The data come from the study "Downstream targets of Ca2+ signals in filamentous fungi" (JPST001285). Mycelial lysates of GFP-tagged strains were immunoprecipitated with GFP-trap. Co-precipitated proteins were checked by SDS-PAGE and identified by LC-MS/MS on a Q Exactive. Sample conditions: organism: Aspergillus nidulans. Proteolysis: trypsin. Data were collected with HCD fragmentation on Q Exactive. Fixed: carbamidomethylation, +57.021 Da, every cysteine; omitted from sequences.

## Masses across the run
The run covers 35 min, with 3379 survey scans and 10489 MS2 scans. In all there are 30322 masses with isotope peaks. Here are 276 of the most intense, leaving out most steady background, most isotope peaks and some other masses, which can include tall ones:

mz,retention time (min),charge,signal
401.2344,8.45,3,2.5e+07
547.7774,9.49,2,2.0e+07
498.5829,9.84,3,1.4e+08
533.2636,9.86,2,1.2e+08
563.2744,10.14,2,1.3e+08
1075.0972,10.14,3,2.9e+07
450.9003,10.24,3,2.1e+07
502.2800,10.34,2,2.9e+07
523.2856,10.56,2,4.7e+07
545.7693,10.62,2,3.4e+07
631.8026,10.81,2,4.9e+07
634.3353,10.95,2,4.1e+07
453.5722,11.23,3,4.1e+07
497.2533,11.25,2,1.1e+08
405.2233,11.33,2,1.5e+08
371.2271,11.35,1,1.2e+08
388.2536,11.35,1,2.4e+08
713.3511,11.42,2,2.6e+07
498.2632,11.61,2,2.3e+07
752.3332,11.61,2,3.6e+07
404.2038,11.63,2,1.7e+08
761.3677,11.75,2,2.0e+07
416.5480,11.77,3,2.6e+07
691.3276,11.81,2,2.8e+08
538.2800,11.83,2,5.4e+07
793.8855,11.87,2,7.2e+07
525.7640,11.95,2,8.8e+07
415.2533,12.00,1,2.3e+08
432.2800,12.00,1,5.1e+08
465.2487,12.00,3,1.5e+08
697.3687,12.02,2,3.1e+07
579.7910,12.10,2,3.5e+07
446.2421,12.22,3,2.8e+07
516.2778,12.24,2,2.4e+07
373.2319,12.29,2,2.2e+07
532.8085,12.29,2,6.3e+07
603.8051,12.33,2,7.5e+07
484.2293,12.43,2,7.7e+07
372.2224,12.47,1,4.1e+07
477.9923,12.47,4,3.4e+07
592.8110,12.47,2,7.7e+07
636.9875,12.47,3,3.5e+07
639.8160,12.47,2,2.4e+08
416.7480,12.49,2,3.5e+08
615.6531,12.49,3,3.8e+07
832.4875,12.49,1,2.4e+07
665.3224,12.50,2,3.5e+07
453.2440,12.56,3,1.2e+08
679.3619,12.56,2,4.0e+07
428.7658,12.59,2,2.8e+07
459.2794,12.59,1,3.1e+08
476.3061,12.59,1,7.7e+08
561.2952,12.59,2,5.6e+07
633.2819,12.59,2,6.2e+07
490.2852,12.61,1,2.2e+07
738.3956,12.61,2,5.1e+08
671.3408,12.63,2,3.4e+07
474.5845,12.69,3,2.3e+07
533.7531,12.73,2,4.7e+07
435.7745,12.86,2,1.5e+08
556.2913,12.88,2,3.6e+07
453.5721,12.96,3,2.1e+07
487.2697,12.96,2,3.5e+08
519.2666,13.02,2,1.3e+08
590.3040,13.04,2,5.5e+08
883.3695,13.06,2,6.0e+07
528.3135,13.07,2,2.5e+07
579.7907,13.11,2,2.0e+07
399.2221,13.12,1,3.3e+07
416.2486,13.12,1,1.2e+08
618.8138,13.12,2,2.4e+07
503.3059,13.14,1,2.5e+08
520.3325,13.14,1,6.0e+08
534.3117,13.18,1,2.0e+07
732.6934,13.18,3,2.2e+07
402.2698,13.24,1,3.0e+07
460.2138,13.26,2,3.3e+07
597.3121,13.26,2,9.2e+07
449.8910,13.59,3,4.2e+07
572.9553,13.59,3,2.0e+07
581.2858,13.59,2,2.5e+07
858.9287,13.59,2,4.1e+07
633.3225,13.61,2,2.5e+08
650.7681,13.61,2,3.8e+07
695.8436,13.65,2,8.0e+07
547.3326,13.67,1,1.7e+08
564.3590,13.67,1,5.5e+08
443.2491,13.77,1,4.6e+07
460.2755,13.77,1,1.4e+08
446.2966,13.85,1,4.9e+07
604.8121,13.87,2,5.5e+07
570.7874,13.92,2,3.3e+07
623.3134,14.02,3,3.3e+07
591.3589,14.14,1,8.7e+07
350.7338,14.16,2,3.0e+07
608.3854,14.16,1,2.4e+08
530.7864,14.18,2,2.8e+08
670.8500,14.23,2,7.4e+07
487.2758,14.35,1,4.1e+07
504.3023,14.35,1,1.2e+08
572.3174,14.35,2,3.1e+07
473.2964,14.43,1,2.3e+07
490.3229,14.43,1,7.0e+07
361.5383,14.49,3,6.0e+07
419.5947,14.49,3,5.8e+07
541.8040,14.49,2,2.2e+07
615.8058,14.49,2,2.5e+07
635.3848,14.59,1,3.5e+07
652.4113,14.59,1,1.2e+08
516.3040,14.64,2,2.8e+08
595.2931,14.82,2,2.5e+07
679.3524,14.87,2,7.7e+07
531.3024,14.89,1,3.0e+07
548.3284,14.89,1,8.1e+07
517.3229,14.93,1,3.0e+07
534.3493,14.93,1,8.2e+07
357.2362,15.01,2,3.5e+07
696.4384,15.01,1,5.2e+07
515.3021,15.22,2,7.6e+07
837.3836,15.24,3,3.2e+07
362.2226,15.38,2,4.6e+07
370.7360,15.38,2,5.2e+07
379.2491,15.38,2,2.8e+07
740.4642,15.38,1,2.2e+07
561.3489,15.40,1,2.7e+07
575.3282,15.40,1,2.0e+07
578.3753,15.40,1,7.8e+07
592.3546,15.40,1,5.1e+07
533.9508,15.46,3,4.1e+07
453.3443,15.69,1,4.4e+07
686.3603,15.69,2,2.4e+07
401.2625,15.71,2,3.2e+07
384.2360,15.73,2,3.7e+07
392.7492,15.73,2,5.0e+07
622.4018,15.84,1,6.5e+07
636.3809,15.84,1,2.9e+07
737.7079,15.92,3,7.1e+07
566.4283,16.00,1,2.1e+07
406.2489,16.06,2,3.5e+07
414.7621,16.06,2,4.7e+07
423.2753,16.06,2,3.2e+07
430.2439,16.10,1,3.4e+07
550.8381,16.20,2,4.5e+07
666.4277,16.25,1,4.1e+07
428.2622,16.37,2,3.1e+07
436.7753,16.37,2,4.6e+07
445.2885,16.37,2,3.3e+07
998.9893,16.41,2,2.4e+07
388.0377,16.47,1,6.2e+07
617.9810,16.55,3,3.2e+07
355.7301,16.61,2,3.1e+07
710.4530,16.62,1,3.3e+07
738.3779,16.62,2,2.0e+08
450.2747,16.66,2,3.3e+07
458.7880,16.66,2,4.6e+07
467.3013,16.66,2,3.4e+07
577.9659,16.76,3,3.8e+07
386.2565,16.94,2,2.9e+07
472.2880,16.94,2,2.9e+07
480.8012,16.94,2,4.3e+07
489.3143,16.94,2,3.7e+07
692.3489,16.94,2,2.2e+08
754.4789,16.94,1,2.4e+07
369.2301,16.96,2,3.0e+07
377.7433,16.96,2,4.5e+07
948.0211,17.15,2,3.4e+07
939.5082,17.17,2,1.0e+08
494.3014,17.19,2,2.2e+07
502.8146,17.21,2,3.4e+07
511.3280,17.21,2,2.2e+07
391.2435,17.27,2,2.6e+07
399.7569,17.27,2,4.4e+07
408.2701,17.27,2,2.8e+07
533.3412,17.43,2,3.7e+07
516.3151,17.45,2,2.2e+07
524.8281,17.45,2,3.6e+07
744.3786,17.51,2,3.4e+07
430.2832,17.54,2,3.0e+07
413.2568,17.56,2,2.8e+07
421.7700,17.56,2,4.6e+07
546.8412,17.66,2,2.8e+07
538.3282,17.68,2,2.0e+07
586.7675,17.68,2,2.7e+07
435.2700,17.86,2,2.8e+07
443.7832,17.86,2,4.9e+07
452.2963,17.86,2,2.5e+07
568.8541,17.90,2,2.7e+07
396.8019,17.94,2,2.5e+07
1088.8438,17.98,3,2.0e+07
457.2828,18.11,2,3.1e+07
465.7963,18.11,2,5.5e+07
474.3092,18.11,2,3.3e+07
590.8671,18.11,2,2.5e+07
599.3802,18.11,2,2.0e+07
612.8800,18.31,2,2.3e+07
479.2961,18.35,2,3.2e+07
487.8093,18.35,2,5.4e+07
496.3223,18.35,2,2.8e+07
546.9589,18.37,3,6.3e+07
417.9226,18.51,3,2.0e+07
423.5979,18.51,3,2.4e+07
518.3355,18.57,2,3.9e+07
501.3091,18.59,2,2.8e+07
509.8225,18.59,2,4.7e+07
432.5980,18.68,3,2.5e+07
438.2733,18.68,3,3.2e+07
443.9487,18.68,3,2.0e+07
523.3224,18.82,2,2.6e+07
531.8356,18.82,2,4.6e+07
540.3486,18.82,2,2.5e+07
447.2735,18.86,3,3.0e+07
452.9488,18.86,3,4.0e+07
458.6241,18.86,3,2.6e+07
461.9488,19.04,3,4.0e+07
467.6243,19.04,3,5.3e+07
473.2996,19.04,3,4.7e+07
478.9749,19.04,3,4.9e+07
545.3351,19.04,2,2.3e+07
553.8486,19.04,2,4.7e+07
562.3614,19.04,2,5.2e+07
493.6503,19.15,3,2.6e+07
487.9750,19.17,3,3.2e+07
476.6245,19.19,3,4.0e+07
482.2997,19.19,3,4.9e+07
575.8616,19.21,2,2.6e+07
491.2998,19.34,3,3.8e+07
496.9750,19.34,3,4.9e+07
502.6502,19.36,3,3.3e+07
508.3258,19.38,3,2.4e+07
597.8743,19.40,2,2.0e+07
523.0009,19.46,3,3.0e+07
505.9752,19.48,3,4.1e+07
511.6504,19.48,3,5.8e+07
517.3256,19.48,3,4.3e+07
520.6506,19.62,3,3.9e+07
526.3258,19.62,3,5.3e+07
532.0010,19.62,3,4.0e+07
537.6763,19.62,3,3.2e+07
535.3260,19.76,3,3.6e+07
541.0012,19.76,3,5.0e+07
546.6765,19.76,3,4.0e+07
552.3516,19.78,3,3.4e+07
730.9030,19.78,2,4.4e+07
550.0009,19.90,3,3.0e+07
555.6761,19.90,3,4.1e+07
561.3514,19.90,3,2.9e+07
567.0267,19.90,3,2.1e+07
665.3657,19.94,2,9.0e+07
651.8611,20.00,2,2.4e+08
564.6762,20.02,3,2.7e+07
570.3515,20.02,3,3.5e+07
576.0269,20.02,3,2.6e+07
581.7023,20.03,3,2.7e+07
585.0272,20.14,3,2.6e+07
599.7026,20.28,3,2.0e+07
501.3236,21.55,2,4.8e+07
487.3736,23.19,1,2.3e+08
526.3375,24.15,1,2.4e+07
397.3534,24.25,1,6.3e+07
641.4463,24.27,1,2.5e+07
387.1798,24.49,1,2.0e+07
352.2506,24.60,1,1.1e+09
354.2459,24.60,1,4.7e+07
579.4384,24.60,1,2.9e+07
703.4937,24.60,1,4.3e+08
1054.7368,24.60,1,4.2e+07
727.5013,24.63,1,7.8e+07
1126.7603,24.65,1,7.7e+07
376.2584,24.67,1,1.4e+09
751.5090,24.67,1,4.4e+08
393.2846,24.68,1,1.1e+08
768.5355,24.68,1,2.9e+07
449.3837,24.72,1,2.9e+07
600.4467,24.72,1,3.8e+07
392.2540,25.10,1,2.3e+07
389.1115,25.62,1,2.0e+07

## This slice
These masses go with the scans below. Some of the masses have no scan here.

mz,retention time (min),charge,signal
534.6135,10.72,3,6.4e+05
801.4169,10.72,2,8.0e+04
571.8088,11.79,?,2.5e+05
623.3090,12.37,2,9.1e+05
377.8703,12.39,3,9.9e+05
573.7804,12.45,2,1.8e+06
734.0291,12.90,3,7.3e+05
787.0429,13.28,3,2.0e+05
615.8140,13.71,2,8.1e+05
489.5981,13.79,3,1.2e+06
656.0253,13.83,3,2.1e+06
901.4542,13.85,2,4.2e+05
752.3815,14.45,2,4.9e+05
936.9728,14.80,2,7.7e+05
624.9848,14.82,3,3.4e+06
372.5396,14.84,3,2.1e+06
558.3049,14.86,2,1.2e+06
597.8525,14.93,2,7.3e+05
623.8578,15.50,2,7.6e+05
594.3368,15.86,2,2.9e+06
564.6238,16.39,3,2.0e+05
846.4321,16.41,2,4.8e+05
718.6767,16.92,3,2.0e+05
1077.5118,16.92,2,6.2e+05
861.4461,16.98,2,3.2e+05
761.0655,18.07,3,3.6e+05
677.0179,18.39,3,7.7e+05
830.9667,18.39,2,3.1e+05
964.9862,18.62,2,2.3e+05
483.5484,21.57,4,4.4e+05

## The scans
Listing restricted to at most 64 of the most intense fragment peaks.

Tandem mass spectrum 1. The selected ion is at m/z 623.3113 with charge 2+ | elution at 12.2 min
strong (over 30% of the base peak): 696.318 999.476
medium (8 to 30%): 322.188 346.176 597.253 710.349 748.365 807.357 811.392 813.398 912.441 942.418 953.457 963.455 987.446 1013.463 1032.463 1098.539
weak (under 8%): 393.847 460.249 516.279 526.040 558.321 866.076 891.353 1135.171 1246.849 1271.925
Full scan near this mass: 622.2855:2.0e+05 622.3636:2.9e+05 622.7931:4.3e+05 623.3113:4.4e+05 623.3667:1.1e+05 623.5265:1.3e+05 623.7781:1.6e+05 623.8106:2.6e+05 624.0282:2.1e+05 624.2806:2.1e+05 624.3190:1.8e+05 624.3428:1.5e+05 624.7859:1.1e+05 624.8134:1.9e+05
Peaks accounted for: y4 = 460.249; y6 +YS = 710.349; y7 +T = 811.392; y8 +T = 912.441; y9 +S = 999.476; y10 +V = 1098.539
What it could be: {"FVSTTYSGVT(fo)R": 0.80, "FVSTTYS(fo)GVTR": 0.05}
Positional isomers that this scan does not fully resolve.

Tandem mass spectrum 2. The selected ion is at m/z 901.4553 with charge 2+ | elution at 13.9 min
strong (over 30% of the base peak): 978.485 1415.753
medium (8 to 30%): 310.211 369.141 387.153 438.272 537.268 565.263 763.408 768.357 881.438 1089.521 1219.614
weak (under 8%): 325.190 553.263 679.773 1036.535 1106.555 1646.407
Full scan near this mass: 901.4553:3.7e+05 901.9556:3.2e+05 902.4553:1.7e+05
Peaks accounted for: y5 = 553.263; y7 +SQ = 768.357; y8 +I = 881.438; y9 +P = 978.485; y10 +Q = 1106.555; y11 +L = 1219.614; y13 +PV = 1415.753; b3 +EEQ = 387.153; y10-NH3 = 1089.521; y14-H2O(2+) = 763.408; b3-H2O = 369.141; b5-H2O = 565.263; int(PVL) = 310.211; int(QPV) = 325.190; int(QPVL) = 438.272
What it could be: {"EEQPVLQPISQDYGAK": 0.90}

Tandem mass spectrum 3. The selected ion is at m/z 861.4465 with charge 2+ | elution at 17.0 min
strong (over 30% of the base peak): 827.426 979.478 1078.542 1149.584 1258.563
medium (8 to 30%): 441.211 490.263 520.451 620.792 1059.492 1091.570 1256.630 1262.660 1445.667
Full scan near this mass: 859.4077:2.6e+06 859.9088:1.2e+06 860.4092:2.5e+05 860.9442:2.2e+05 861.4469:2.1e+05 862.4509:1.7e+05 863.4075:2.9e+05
Peaks accounted for: y5 = 490.263; y9 = 979.478; y10 +V = 1078.542; y11 +A = 1149.584; y12 +I = 1262.660; b5-H2O = 441.211
What it could be: {"GINSSIAVFQDVTGNAK isolated at M+1": 0.90}

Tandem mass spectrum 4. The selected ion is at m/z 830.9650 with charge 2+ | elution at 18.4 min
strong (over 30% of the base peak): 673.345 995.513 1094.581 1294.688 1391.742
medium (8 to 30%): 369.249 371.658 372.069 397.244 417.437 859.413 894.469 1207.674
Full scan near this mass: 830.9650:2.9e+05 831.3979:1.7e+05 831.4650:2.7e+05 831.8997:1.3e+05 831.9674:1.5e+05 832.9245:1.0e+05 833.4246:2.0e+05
Peaks accounted for: y9 = 894.469; y10 +T = 995.513; y11 +V = 1094.581; y12 +L = 1207.674; y13 +S = 1294.688; y14 +P = 1391.742; int(VLPS) = 397.244
What it could be: {"GVLPSLVTGSNIAGFTK": 0.90}

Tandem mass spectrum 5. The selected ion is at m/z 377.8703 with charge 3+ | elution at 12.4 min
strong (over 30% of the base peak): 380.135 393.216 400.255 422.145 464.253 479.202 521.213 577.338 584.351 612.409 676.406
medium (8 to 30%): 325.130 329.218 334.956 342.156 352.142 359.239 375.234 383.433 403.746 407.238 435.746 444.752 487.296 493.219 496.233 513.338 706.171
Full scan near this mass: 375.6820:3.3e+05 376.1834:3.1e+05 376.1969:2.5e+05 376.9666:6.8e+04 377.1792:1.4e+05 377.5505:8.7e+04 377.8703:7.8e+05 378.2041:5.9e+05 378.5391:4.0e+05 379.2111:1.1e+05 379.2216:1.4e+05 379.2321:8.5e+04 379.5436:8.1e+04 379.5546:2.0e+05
Peaks accounted for: y3 +VM(ox)K = 393.216; y4 +A = 464.253; y5 +L = 577.338; y6 +V = 676.406; y7(2+) +H = 407.238; y8(2+) +G = 435.746; y3-CH4SO = 329.218; y4-CH4SO = 400.255; y5-CH4SO = 513.338; y6-CH4SO = 612.409; y7-CH4SO(2+) = 375.234; y8-CH4SO(2+) = 403.746; int(FGH) = 342.156
What it could be: {"NFGHVLAVM(ox)K": 0.99}

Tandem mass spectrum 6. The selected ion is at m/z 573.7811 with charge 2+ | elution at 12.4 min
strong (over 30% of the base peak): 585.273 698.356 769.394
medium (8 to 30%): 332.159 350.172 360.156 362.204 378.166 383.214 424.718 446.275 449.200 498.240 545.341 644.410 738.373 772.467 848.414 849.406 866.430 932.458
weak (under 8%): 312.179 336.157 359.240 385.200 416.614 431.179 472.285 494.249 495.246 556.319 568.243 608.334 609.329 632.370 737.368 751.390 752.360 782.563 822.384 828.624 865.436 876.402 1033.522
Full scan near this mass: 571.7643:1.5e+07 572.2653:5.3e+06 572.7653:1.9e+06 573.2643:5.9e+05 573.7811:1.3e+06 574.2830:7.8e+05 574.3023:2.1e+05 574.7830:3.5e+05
Peaks accounted for: y2 +HR = 312.179; y3 +A = 383.214; y4 +D = 498.240; y5 +S = 585.273; y6 +L = 698.356; y7 +A = 769.394; y7(2+) = 385.200; y8 +Y = 932.458; b3 +(ac)-ATY = 378.166; b4 +A = 449.200; y5-NH3 = 568.243; y7-H2O = 751.390; y7-NH3 = 752.360; b3-H2O = 360.156; a3 = 350.172; int(TYA) = 336.157
What it could be: {"(ac)-ATYALSDAHR": 0.99}

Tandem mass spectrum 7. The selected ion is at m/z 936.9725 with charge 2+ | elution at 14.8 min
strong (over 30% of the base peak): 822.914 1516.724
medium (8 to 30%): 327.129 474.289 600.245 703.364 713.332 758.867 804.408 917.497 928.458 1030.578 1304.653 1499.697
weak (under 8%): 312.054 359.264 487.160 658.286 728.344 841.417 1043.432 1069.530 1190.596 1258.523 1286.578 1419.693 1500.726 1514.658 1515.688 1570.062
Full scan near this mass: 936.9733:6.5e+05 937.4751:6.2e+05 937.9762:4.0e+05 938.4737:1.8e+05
Peaks accounted for: y3 +VLK = 359.264; y4 +D = 474.289; y6 +ND = 703.364; y7 +T = 804.408; y8 +I = 917.497; y9 +L = 1030.578; y10 +C = 1190.596; y11 +N = 1304.653; y12 +D = 1419.693; y13 +P = 1516.724; y13(2+) = 758.867; y14(2+) +K = 822.914; b9 = 1069.530; b13 = 1514.658; y13-NH3 = 1499.697; precursor-NH3(2+) = 928.458; int(PDN) = 327.129; int(PDNC) = 487.160; int(PDNCL) = 600.245
What it could be: {"DIKPDNCLITNDDVLK": 0.99}

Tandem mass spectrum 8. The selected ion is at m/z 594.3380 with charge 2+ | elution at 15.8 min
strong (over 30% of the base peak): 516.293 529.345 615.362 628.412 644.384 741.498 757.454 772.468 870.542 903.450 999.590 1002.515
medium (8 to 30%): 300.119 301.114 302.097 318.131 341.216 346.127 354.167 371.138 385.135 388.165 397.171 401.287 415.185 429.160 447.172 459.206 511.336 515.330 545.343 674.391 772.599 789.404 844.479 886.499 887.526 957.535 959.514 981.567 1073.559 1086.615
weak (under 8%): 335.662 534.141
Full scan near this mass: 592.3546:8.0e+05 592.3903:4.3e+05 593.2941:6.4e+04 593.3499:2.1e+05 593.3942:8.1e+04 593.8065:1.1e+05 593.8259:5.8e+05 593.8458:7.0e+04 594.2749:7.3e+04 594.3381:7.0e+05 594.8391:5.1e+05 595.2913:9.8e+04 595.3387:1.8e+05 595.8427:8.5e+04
Peaks accounted for: y3 +IIR = 401.287; y4 +Q = 529.345; y5 +V = 628.412; y6 +L = 741.498; y7 +E = 870.542; y8 +E = 999.590; y9 +S = 1086.615; b3 +TSE = 318.131; b4 +E = 447.172; y4-H2O = 511.336; y8-H2O = 981.567; b3-H2O = 300.119; b4-H2O = 429.160; int(LVQ) = 341.216; int(SEE) = 346.127; int(SEEL) = 459.206
What it could be: {"TSEELVQIIR": 0.99}

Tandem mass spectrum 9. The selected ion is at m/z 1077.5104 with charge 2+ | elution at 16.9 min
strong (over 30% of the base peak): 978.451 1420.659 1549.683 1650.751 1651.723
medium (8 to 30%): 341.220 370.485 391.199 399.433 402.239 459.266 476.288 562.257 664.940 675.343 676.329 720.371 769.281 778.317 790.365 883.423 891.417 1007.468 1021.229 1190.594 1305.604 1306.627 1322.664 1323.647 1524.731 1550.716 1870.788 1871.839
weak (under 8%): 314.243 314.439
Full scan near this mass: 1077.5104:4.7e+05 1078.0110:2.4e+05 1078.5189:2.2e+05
Peaks accounted for: y3 +DTR = 391.199; y5 +NG = 562.257; y6 +L = 675.343; y7 +D = 790.365; y8 +T = 891.417; y9 +S = 978.451; y11 +IV = 1190.594; y12 +D = 1305.604; y13 +D = 1420.659; y14 +E = 1549.683; y15 +T = 1650.751; b4 = 341.220
What it could be: {"GILGYTEDDIVSTDLNGDTR": 0.99}

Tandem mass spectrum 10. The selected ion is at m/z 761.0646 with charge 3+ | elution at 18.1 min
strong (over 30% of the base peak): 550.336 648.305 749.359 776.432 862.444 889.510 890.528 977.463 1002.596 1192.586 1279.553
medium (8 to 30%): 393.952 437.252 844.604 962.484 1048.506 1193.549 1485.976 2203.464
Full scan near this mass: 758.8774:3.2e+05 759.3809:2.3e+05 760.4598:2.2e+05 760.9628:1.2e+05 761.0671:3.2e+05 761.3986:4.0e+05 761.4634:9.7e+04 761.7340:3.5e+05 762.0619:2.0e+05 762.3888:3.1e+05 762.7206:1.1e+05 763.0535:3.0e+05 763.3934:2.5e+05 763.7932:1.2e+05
Peaks accounted for: y6 = 648.305; y7 +T = 749.359; y8 +L = 862.444; y9 +D = 977.463; y10 +A = 1048.506; b4 = 437.252; b5 +I = 550.336; b7 +PE = 776.432; b8 +L = 889.510; b9 +L = 1002.596
What it could be: {"IHSVIPELLSGSADLTGSNNTR": 0.90}

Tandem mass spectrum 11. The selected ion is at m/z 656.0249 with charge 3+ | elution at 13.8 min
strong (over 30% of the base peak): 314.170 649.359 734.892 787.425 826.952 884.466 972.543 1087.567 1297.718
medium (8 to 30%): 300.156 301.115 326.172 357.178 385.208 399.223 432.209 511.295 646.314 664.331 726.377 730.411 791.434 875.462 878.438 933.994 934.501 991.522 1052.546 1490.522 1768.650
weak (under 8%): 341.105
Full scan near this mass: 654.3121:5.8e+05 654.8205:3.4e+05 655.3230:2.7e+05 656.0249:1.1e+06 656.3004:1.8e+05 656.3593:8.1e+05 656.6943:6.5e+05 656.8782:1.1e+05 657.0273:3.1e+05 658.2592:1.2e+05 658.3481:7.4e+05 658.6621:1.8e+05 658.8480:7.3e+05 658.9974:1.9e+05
Peaks accounted for: y7 = 730.411; y8 +G = 787.425; y10 +GK = 972.543; y11 +D = 1087.567; y13 +PI = 1297.718; y13(2+) = 649.359; y15(2+) +GN = 734.892; y16(2+) +L = 791.434; y17(2+) +A = 826.952; y18(2+) +D = 884.466; y19(2+) +V = 933.994; b3 +VVD = 314.170; b4 +A = 385.208; y15-NH3(2+) = 726.377; y18-H2O(2+) = 875.462; int(DAL) = 300.156; int(PID) = 326.172; int(DALG) = 357.178; int(VDAL) = 399.223; y19(2+)+i = 934.501
What it could be: {"VVDALGNPIDGKGPINASTK": 0.99}

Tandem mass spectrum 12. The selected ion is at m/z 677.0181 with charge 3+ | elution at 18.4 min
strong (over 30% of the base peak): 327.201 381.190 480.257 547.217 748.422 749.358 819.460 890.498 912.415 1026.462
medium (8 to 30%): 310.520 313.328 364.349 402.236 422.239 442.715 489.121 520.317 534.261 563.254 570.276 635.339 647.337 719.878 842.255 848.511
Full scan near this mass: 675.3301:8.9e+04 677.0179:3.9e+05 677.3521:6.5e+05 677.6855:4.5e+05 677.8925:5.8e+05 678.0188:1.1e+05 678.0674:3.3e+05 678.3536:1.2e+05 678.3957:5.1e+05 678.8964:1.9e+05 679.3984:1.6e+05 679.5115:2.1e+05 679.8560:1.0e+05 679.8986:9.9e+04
Peaks accounted for: y4 = 520.317; y5 +D = 635.339; y6 +L = 748.422; y7 +A = 819.460; y8 +A = 890.498; b4 = 381.190; b5 +V = 480.257; b8 +PGD = 749.358; b9 +Y = 912.415; b10 +N = 1026.462; b11(2+) +L = 570.276; int(PGDYN) = 547.217
What it could be: {"SVHGVPGDYNLAALDYLPK": 0.99}

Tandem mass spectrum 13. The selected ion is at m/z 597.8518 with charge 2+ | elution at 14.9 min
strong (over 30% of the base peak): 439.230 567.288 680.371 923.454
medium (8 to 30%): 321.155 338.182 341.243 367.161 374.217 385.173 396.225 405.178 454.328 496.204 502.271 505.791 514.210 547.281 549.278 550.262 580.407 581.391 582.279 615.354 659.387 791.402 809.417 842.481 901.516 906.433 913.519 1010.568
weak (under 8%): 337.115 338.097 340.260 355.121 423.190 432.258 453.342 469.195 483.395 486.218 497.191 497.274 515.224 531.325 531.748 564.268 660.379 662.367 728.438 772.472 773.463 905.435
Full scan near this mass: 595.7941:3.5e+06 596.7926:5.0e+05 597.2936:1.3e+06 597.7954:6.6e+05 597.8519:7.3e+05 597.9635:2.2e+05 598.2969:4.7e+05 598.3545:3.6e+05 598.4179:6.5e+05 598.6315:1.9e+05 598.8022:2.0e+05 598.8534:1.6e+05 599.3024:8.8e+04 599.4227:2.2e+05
Peaks accounted for: y3 +AQR = 374.217; y4 +Q = 502.271; y5 +L = 615.354; y6 +L = 728.438; y7 +N = 842.481; y8 +A = 913.519; y9 +P = 1010.568; y9(2+) = 505.791; y9-NH3(2+) = 497.274
What it could be: {"ALPANLLQAQR": 0.99}

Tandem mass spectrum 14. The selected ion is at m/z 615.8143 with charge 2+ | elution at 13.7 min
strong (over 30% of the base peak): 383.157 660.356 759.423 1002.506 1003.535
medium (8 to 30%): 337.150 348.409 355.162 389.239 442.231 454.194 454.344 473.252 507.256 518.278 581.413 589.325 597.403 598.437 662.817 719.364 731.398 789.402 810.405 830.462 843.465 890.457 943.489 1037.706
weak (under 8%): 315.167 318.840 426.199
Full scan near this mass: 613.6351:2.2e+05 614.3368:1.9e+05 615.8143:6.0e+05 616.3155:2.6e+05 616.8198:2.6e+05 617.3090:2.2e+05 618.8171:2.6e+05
Peaks accounted for: y3 +LEK = 389.239; y4 +E = 518.278; y5 +A = 589.325; y6 +A = 660.356; y7 +V = 759.423; y8 +A = 830.462; y9(2+) +D = 473.252; y10 +G = 1002.506; b4-H2O = 383.157; b5-H2O = 454.194
What it could be: {"EVGDAVAAELEK": 0.99}

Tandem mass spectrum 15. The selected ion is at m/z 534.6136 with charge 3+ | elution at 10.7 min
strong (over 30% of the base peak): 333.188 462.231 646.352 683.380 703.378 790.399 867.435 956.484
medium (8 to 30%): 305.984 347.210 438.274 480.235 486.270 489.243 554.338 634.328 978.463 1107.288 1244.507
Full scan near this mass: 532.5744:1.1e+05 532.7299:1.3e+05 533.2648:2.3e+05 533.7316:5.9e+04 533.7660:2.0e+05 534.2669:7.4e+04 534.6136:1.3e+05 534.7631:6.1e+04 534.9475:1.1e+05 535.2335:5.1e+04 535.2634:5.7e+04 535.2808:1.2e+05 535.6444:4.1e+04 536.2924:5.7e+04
Peaks accounted for: y3 +TGR = 333.188; y4 +E = 462.231; y6 +LA = 646.352; y7 +G = 703.378; y8 +S = 790.399; b5 = 554.338; b6 +E = 683.380; b9 +ESG = 956.484
What it could be: {"IRGVQEESGLAETGR": 0.99}

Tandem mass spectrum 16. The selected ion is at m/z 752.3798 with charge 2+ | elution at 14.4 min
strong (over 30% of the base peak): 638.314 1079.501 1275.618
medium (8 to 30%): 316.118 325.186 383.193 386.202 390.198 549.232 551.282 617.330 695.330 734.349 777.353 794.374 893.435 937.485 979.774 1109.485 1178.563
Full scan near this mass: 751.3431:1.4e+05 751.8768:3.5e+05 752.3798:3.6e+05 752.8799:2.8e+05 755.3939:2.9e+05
Peaks accounted for: y4 = 551.282; y6 +NE = 794.374; y7 +V = 893.435; y9 +GE = 1079.501; y10 +V = 1178.563; y11 +P = 1275.618; y11(2+) = 638.314; y12(2+) +N = 695.330; b3 +INP = 325.186; y3-H2O = 386.202; int(PVGE) = 383.193
What it could be: {"INPVGEVNEFEQK isolated at M+1": 0.99}

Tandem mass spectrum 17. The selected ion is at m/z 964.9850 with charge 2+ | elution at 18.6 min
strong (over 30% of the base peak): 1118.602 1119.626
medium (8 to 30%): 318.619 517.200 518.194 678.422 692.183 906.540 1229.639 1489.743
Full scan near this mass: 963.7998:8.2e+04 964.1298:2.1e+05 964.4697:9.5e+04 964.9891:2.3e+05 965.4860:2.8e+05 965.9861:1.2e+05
Peaks accounted for: y6 = 678.422; y8 +ID = 906.540; y10 +PD = 1118.602; y13 +DQQ = 1489.743; y11-NH3 = 1229.639
What it could be: {"YLYDQQPDIDFTVLAK": 0.90}

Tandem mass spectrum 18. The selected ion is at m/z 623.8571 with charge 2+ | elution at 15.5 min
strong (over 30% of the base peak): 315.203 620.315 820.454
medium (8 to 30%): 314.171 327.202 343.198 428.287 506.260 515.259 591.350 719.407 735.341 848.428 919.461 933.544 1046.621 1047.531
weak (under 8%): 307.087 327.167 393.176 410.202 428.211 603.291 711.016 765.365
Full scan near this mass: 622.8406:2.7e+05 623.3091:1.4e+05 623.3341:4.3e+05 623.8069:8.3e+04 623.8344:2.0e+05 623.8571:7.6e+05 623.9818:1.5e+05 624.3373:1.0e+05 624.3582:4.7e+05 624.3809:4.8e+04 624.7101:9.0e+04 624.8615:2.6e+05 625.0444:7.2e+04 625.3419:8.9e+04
Peaks accounted for: y3 +PAK = 315.203; y4 +L = 428.287; y5 +Y = 591.350; y6 +Q = 719.407; y7 +T = 820.454; y8 +I = 933.544; y9 +I = 1046.621; b3 +AEI = 314.171; int(ITQ) = 343.198; int(TQY) = 393.176; int(ITQY) = 506.260
What it could be: {"AEIITQYLPAK": 0.99}

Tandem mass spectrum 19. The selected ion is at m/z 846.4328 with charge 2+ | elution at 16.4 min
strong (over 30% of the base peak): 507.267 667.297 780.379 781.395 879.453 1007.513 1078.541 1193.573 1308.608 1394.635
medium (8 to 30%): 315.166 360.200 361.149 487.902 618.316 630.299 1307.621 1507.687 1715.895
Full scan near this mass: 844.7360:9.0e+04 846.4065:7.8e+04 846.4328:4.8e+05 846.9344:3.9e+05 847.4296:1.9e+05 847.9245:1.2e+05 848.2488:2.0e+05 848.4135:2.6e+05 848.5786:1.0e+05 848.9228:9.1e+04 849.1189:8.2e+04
Peaks accounted for: y3 +GQR = 360.200; y4 +F = 507.267; y5 +C = 667.297; y6 +L = 780.379; y7 +V = 879.453; y8 +Q = 1007.513; y9 +A = 1078.541; y10 +D = 1193.573; y11 +N = 1307.621; y12 +S = 1394.635; int(LSN) = 315.166
What it could be: {"AILSNDAQVLCFGQR": 0.99}

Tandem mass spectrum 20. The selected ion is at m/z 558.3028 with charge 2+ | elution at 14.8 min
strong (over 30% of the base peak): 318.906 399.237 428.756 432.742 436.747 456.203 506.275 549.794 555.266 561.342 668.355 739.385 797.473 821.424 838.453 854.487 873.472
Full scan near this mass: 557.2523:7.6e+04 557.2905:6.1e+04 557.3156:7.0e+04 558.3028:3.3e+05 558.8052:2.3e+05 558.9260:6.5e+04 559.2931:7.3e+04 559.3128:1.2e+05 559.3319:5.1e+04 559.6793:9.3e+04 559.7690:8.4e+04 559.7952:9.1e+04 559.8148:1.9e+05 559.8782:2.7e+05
Peaks accounted for: y5 = 561.342; y7 +HV = 797.473; y7(2+) = 399.237; y8 +G = 854.487; b4 = 456.203; b5 +V = 555.266; b6 +L = 668.355; b7 +A = 739.385; b8 +V = 838.453; b8-NH3 = 821.424; precursor-NH3(2+) = 549.794
What it could be: {"NFGHVLAVMK": 0.99}

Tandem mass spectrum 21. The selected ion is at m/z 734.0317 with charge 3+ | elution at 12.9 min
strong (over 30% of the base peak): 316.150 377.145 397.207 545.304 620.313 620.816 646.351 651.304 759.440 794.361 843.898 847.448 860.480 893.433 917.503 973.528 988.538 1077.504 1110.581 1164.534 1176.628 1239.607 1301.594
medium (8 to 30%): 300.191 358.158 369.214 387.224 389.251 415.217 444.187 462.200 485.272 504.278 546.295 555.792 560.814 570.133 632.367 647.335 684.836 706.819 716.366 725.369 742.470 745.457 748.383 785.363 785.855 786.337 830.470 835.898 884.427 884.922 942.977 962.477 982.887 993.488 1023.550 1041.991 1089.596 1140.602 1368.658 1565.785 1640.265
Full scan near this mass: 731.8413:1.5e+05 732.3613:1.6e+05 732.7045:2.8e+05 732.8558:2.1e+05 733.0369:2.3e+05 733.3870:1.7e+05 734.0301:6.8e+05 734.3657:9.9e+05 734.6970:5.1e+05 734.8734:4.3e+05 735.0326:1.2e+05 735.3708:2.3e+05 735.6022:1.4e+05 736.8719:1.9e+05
Peaks accounted for: y5 = 647.335; y6 +T = 748.383; y7 +V = 847.448; y8 +D = 962.477; y9 +D = 1077.504; y10 +S = 1164.534; y11 +H = 1301.594; y11(2+) = 651.304; y14(2+) +SAQ = 794.361; y15(2+) +V = 843.898; y16(2+) +V = 893.433; y18(2+) +TV = 993.488; b3 +VDT = 316.150; b4 +V = 415.217; y12-NH3(2+) = 706.819; y14-H2O(2+) = 785.363; y14-NH3(2+) = 785.855; y16-H2O(2+) = 884.427; y16-NH3(2+) = 884.922; y19-H2O(2+) = 1041.991; b4-H2O = 397.207; a4 = 387.224; int(TVV) = 300.191
What it could be: {"VDTVVVSAQHSDDVTTEELR": 0.99}

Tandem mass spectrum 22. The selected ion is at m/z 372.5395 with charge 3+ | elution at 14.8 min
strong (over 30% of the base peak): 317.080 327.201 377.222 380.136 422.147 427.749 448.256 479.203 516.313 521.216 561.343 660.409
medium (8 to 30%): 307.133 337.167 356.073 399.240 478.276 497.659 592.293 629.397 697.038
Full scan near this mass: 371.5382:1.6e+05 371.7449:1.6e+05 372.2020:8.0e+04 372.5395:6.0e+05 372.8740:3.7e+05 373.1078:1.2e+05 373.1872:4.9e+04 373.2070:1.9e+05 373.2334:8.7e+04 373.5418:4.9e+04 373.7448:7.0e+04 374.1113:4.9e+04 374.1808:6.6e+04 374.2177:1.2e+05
Against scan 5, the neutral mass is about 15.99 Da lighter. Shifted by that mass, divided by the ion's charge: scan 5's y3 to 377.222, y4 to 448.256, y5 to 561.343, y6 to 660.409, y7(2+) to 399.240.
Peaks accounted for: y3 +VMK = 377.222; y4 +A = 448.256; y5 +L = 561.343; y6 +V = 660.409; y7(2+) +H = 399.240; y8(2+) +G = 427.749
What it could be: {"NFGHVLAVMK": 0.99}

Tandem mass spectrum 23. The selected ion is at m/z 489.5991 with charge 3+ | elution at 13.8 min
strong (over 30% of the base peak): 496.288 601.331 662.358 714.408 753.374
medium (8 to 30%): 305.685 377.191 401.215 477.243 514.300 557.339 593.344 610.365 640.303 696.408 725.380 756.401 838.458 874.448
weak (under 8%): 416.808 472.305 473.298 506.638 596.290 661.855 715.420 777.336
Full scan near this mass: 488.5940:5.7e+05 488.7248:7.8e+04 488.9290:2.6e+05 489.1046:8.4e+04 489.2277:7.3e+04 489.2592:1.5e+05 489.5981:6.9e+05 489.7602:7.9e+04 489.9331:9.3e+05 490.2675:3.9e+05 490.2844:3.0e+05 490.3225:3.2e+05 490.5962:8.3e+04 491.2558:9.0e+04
Peaks accounted for: nothing assigned
What it could be: unidentified

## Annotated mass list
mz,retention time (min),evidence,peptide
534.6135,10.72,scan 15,IRGVQEESGLAETGR
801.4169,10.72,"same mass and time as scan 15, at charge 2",IRGVQEESGLAETGR
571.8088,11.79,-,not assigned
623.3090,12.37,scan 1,FVSTTYSGVT(fo)R (site uncertain)
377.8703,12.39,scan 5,NFGHVLAVM(ox)K
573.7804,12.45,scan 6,(ac)-ATYALSDAHR
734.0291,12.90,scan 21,VDTVVVSAQHSDDVTTEELR
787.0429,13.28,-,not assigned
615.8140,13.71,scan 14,EVGDAVAAELEK
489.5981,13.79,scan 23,not assigned
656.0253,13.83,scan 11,VVDALGNPIDGKGPINASTK
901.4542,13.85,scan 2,EEQPVLQPISQDYGAK
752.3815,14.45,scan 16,INPVGEVNEFEQK isolated at M+1
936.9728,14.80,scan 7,DIKPDNCLITNDDVLK
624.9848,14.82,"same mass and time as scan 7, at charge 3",DIKPDNCLITNDDVLK
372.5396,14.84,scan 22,NFGHVLAVMK
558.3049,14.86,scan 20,NFGHVLAVMK
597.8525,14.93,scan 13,ALPANLLQAQR
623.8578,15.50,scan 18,AEIITQYLPAK
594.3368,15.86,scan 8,TSEELVQIIR
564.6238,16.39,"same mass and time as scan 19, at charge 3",AILSNDAQVLCFGQR
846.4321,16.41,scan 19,AILSNDAQVLCFGQR
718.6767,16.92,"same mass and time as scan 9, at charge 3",GILGYTEDDIVSTDLNGDTR
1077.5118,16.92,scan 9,GILGYTEDDIVSTDLNGDTR
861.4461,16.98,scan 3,GINSSIAVFQDVTGNAK isolated at M+1
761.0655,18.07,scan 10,IHSVIPELLSGSADLTGSNNTR
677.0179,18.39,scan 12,SVHGVPGDYNLAALDYLPK
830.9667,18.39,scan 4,GVLPSLVTGSNIAGFTK
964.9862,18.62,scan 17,YLYDQQPDIDFTVLAK
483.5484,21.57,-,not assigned